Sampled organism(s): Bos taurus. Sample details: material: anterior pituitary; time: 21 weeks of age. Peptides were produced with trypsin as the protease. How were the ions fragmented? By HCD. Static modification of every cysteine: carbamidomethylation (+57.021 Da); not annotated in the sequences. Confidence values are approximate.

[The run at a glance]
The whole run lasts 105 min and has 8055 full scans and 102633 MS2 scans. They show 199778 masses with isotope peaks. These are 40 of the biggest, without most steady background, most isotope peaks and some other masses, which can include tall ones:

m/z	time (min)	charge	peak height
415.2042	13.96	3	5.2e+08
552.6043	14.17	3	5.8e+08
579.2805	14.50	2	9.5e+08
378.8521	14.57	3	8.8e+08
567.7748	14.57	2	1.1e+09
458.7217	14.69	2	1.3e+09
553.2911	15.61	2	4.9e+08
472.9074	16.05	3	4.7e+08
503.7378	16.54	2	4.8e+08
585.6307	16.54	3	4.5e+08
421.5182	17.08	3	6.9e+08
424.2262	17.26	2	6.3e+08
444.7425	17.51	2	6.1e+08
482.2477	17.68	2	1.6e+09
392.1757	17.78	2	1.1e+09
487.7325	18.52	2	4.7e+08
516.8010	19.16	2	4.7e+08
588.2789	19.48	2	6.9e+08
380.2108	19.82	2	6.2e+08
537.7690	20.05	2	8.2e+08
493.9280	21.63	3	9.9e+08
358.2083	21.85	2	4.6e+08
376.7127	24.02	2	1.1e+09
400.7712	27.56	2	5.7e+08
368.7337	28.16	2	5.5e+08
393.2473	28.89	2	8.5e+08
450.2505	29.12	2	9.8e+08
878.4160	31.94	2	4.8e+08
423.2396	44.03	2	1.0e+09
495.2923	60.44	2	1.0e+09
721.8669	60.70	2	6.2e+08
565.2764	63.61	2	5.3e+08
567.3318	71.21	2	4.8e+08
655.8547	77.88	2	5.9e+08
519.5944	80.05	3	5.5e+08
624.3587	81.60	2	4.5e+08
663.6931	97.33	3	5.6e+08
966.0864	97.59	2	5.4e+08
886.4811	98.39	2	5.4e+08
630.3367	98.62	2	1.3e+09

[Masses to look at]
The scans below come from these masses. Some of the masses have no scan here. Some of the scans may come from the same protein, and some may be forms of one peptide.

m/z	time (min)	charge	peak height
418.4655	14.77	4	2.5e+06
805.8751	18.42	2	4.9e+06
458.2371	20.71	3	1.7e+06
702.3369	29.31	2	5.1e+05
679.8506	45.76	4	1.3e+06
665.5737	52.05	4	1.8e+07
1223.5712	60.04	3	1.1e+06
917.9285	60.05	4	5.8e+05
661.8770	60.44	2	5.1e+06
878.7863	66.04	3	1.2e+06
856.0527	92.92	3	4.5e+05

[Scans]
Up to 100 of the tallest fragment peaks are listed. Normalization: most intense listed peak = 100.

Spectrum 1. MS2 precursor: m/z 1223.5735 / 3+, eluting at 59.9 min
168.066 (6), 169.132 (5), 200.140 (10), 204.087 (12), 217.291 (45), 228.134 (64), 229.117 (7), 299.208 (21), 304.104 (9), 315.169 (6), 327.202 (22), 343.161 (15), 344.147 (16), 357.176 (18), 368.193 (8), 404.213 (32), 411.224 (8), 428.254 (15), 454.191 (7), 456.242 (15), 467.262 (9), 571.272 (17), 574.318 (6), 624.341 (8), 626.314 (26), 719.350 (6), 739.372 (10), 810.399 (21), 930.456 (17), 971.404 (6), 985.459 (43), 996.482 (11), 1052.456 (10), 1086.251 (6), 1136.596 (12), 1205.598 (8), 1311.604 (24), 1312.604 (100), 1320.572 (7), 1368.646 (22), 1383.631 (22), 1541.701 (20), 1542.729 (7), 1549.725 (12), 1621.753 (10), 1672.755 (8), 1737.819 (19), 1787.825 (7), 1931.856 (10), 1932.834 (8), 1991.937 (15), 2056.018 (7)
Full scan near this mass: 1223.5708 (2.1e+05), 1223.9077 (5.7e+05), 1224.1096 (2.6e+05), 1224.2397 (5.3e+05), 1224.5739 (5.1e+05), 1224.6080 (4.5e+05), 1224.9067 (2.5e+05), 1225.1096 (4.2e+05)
Interpretation: GGIVEDPAAQVEGQDHAQEPVSAAPTEPFDNTTYK
Est. probability: 90%
From: NADH:ubiquinone oxidoreductase subunit V3 (NDUFV3, A0A3Q1N7L1)
Fragment assignments:
* 200.140 = a3
* 228.134 = b3
* 229.117 = int VE
* 299.208 = a4
* 327.202 = b4
* 344.147 = int VED
* 357.176 = int QVE
* 368.193 = int PAAQ
* 411.224 = y3
* 456.242 = b5
* 467.262 = int PAAQV
* 571.272 = b6
* 626.314 = y5
* 739.372 = b8
* 810.399 = b9
* 985.459 = y8
* 1205.598 = b13-H2O
* 1312.604 = y11
* 1383.631 = y12
* 1541.701 = y14
* 1549.725 = y29++
* 1737.819 = y16
* 1931.856 = b19

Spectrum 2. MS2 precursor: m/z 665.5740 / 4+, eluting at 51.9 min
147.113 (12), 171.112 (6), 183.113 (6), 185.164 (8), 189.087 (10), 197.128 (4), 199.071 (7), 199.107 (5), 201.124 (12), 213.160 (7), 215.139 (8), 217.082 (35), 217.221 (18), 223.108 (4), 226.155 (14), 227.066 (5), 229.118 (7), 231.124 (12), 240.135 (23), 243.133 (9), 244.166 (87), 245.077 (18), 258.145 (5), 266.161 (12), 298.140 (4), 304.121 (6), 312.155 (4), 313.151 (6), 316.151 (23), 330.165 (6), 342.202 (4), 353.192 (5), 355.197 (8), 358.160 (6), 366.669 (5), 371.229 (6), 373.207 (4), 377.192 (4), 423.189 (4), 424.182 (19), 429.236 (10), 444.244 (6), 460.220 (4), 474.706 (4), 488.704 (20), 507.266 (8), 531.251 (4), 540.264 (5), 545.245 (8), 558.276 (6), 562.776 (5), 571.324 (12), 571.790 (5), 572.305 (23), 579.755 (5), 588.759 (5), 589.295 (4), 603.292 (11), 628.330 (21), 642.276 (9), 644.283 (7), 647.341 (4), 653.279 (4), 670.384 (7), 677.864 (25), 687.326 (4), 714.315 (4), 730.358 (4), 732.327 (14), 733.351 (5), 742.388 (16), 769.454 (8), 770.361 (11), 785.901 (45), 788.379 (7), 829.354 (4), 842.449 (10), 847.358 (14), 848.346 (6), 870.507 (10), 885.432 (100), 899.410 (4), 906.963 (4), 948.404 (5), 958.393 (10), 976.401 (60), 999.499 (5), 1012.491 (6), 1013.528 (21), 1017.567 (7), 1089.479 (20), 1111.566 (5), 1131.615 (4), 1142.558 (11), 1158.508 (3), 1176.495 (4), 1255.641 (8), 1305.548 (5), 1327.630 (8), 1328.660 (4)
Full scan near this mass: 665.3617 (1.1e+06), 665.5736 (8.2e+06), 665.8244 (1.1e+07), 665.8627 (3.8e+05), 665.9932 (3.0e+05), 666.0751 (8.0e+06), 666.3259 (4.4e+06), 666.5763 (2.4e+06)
Interpretation: KHSSYEDELSEVLEKPTDQAEPK
Est. probability: 75%
Fragment assignments:
* 147.113 = y1
* 171.112 = int PT-CO
* 183.113 = int LS-H2O
* 185.164 = int VL-CO
* 189.087 = int SE-CO
* 199.071 = int SE-H2O
* 199.107 = int PT
* 201.124 = int LS
* 213.160 = int VL
* 215.139 = int EL-CO
* 217.082 = int SE
* 226.155 = y2-H2O
* 227.066 = int ED-H2O
* 229.118 = int EV
* 240.135 = int EK-H2O
* 243.133 = int EL
* 244.166 = y2
* 245.077 = int ED
* 258.145 = int EK
* 266.161 = b2
* 298.140 = int AEP
* 312.155 = int ELS-H2O
* 316.151 = int SEV
* 330.165 = int ELS
* 342.202 = int EVL
* 353.192 = b3
* 355.197 = y3-H2O
* 358.160 = b6-NH3++
* 366.669 = b6++
* 371.229 = int LEK
* 373.207 = y3
* 424.182 = b7++
* 429.236 = int LSEV
* 444.244 = y4
* 488.704 = b8++
* 507.266 = y9++
* 545.245 = b9++
* 562.776 = y10-H2O++
* 571.790 = y10++
* 572.305 = y5
* 579.755 = b10-H2O++
* 588.759 = b10++
* 603.292 = b5
* 628.330 = y11++
* 642.276 = int PTDQAE
* 644.283 = b11-H2O++
* 653.279 = b11++
* 677.864 = y12++
* 687.326 = y6
* 714.315 = b6-H2O
* 732.327 = b6
* 742.388 = y13++
* 770.361 = y7-H2O
* 785.901 = y14++
* 788.379 = y7
* 829.354 = b7-H2O
* 842.449 = y15++
* 847.358 = b7
* 885.432 = y8
* 906.963 = y16++
* 948.404 = a8
* 958.393 = b8-H2O
* 976.401 = b8
* 1013.528 = y9
* 1089.479 = b9
* 1142.558 = y10
* 1158.508 = b10-H2O
* 1255.641 = y11
* 1305.548 = b11

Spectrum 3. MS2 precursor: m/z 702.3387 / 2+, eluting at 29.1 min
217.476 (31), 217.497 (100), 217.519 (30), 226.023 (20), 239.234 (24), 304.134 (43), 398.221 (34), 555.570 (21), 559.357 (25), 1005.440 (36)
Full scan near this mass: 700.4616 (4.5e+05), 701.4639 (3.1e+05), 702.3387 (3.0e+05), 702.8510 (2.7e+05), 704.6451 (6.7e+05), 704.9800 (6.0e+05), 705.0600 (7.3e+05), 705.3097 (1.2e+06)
Interpretation: FLHPEATEAMEK picked at isotope +1
Est. probability: 60%
From: Ubiquitin-like protein 4A (UBL4A, Q3SZ34), if the peptide is right
Fragment assignments:
* 398.221 = b3
* 1005.440 = y9

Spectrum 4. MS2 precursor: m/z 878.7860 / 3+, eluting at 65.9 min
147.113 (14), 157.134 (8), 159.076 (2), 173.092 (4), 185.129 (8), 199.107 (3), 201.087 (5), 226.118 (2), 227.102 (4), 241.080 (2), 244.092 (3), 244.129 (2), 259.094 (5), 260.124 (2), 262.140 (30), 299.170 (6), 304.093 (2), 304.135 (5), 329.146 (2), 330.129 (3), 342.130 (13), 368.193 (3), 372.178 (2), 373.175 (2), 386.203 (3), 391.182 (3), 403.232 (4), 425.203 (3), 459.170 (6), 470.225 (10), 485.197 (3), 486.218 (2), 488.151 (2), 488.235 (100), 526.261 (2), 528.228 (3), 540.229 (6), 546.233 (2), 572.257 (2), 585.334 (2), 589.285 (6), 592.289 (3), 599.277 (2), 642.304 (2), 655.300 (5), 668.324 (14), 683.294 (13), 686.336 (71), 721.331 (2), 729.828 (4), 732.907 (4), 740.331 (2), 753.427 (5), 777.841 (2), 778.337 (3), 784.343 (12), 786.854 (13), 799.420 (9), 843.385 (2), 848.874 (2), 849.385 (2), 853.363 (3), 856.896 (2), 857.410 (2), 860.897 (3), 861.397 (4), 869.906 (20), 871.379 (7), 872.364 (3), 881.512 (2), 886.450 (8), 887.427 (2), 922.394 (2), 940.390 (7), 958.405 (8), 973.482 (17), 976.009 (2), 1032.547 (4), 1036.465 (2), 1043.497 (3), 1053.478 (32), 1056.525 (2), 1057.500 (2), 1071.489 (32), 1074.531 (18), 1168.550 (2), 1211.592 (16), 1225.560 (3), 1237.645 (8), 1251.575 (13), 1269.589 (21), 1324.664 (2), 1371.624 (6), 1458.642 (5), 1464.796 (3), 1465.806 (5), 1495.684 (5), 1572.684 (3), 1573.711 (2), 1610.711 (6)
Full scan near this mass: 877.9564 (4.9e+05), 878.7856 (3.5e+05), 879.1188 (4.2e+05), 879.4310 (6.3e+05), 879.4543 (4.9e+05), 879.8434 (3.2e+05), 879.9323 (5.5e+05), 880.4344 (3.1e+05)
Interpretation: AEEEILEDQLPMQNLKPAPVQNK
Est. probability: 90%
From: NADH:ubiquinone oxidoreductase subunit V3 (NDUFV3, A0A3Q1N7L1)
Fragment assignments:
* 147.113 = y1
* 173.092 = a2
* 201.087 = b2
* 244.129 = y2-NH3
* 330.129 = b3
* 459.170 = b4
* 572.257 = b5
* 585.334 = y5
* 732.907 = y13++
* 753.427 = y7
* 881.512 = y8
* 1464.796 = y13
* 1465.806 = y13 isotope

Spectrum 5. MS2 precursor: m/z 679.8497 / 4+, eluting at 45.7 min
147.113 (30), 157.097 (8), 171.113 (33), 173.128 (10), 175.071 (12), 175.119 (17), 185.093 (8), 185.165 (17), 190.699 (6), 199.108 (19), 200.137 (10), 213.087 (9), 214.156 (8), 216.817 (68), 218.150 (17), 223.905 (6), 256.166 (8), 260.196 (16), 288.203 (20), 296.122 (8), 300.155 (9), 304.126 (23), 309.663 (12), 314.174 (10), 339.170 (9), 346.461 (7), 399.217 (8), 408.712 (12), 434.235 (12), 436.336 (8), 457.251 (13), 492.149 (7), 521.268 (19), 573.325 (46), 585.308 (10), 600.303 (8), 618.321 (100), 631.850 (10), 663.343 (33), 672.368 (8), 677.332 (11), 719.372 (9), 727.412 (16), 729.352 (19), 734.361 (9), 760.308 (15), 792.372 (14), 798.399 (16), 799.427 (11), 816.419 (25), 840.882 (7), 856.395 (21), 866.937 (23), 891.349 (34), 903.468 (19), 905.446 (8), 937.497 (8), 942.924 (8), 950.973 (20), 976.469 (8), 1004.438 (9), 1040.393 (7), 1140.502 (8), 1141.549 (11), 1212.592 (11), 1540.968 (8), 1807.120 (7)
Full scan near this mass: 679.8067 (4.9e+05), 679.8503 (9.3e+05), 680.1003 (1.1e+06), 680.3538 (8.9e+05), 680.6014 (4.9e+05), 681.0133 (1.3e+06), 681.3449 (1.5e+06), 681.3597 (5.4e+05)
Interpretation: VLSDRTPWGLSTHPAGGPAPTPSTGTR
Est. probability: 90%
From: NADH:ubiquinone oxidoreductase subunit V3 (NDUFV3, A0A3Q1N7L1)
Fragment assignments:
* 175.119 = y1
* 185.165 = a2
* 309.663 = y6++
* 408.712 = y8++
* 434.235 = y4
* 521.268 = y5
* 585.308 = y13++
* 600.303 = y6-H2O
* 618.321 = y6
* 672.368 = b6
* 719.372 = y7
* 798.399 = y8-H2O
* 816.419 = y8
* 866.937 = b17++
* 937.497 = b8-H2O
* 950.973 = b19++
* 1212.592 = b25-NH3++

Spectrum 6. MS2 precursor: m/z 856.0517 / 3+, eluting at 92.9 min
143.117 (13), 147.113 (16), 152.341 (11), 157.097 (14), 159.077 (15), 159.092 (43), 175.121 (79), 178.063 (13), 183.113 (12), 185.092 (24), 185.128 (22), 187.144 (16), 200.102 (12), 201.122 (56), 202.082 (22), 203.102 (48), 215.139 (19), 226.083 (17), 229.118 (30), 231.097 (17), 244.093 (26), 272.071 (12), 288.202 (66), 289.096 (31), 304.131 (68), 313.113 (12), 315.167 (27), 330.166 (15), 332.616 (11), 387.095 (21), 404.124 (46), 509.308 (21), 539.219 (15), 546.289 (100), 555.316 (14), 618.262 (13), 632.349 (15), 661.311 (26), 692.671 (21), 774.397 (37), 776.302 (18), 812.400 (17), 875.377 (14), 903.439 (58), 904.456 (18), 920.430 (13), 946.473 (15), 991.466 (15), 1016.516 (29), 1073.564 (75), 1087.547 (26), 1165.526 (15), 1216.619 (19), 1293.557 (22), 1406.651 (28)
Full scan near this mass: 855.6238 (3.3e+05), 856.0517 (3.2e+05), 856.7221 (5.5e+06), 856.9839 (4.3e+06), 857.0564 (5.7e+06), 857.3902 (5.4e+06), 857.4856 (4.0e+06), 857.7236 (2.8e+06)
Interpretation: MSDWQGAVDSCLEALEIDPSNTK
Est. probability: 90%
From: Peptidyl-prolyl cis-trans isomerase D (PPID, P26882)
Fragment assignments:
* 147.113 = y1
* 159.092 = immonium W
* 546.289 = y5
* 661.311 = y6
* 774.397 = y7
* 776.302 = b7
* 875.377 = b8
* 903.439 = y8
* 1016.516 = y9
* 1087.547 = y10
* 1165.526 = y21-H2O++
* 1216.619 = y11

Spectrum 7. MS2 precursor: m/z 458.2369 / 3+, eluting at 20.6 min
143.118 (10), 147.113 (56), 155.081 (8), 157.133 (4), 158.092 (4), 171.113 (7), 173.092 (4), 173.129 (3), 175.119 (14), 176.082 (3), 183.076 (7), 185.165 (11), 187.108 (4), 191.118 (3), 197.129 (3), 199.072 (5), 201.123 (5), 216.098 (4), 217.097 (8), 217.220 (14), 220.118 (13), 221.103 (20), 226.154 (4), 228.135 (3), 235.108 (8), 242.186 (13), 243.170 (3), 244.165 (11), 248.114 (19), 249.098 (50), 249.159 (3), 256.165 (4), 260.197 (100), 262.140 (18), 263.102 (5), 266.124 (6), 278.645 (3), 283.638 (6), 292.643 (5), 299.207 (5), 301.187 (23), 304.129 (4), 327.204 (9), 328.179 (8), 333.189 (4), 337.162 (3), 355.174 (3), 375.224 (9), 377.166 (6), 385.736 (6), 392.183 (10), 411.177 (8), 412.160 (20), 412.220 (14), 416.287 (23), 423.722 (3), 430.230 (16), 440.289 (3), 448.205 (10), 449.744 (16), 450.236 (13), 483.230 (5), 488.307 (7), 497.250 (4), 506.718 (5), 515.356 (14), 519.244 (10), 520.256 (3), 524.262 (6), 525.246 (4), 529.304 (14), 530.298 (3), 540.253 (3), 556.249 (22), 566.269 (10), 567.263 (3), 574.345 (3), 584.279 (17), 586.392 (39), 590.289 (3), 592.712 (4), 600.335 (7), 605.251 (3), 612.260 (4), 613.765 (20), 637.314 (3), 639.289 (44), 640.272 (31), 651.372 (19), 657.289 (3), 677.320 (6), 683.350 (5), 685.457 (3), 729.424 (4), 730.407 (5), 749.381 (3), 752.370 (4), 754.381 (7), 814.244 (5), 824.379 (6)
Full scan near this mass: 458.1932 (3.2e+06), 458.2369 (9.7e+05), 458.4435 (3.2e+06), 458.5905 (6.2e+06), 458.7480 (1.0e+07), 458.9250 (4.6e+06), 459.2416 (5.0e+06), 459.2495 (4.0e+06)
Interpretation: VLAQHFSAADASR
Est. probability: 90%
From: Ubiquitin-like protein 4A (UBL4A, Q3SZ34)
Fragment assignments:
* 158.092 = y1-NH3
* 175.119 = y1
* 185.165 = a2
* 216.098 = y4-NH3++
* 333.189 = y3
* 519.244 = y5
* 590.289 = y6
* 637.314 = y12++
* 677.320 = y7
* 824.379 = y8

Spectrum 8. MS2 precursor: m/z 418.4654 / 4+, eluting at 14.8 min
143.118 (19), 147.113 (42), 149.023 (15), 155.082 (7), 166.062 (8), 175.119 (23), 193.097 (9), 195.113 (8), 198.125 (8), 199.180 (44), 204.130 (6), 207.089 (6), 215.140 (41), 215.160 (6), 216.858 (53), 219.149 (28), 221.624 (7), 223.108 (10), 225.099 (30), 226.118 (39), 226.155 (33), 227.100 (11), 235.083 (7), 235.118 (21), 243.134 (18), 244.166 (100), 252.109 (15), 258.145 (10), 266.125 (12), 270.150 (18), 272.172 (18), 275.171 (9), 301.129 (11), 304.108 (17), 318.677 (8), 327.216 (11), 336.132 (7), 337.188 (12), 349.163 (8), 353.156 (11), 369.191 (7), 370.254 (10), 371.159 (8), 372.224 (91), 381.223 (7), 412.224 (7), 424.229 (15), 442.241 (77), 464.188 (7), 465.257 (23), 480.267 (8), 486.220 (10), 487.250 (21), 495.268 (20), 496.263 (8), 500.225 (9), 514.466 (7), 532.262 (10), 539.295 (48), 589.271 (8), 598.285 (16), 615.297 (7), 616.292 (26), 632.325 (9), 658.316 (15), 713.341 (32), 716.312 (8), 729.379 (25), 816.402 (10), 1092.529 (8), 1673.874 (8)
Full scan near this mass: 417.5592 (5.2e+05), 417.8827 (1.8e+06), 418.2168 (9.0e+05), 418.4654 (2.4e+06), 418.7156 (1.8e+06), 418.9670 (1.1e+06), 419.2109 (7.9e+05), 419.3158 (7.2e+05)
Interpretation: ILESHQFSPHNHPK
Est. probability: 98%
From: SIX1 protein (SIX1, Q08DI4)
Fragment assignments:
* 147.113 = y1
* 199.180 = a2
* 226.155 = y2-H2O
* 244.166 = y2
* 349.163 = int PHN
* 353.156 = int SHQ
* 381.223 = y3
* 486.220 = int PHNH
* 495.268 = y4
* 500.225 = int SHQF
* 615.297 = y5-NH3
* 632.325 = y5
* 658.316 = y11++
* 729.379 = y6
* 816.402 = y7
Probably co-isolated: GLRDPPEDPQK, 3+, precursor 417.88. Ions: y2 275.171, b3 327.216, y3 372.224, b4 442.241, y4 487.250, b5 539.295, y5 616.292, y6 713.341

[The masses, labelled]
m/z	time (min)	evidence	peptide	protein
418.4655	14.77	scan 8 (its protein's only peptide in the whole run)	ILESHQFSPHNHPK	SIX1 (rests on one peptide)
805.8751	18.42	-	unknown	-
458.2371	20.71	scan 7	VLAQHFSAADASR	UBL4A
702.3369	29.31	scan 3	FLHPEATEAMEK picked at isotope +1 (uncertain)	UBL4A, if the peptide is right
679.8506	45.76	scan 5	VLSDRTPWGLSTHPAGGPAPTPSTGTR	NDUFV3
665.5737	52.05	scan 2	KHSSYEDELSEVLEKPTDQAEPK (uncertain)	-
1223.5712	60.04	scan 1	GGIVEDPAAQVEGQDHAQEPVSAAPTEPFDNTTYK	NDUFV3
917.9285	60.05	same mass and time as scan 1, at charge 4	GGIVEDPAAQVEGQDHAQEPVSAAPTEPFDNTTYK	NDUFV3
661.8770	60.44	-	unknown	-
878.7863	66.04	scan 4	AEEEILEDQLPMQNLKPAPVQNK	NDUFV3
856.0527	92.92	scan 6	MSDWQGAVDSCLEALEIDPSNTK	PPID

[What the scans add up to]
- Scans 1, 4 and 5: 3 peptides of NADH:ubiquinone oxidoreductase subunit V3 (NDUFV3, A0A3Q1N7L1). These scans cover residues 329-355, 404-426 and 442-476 of its 512 residues.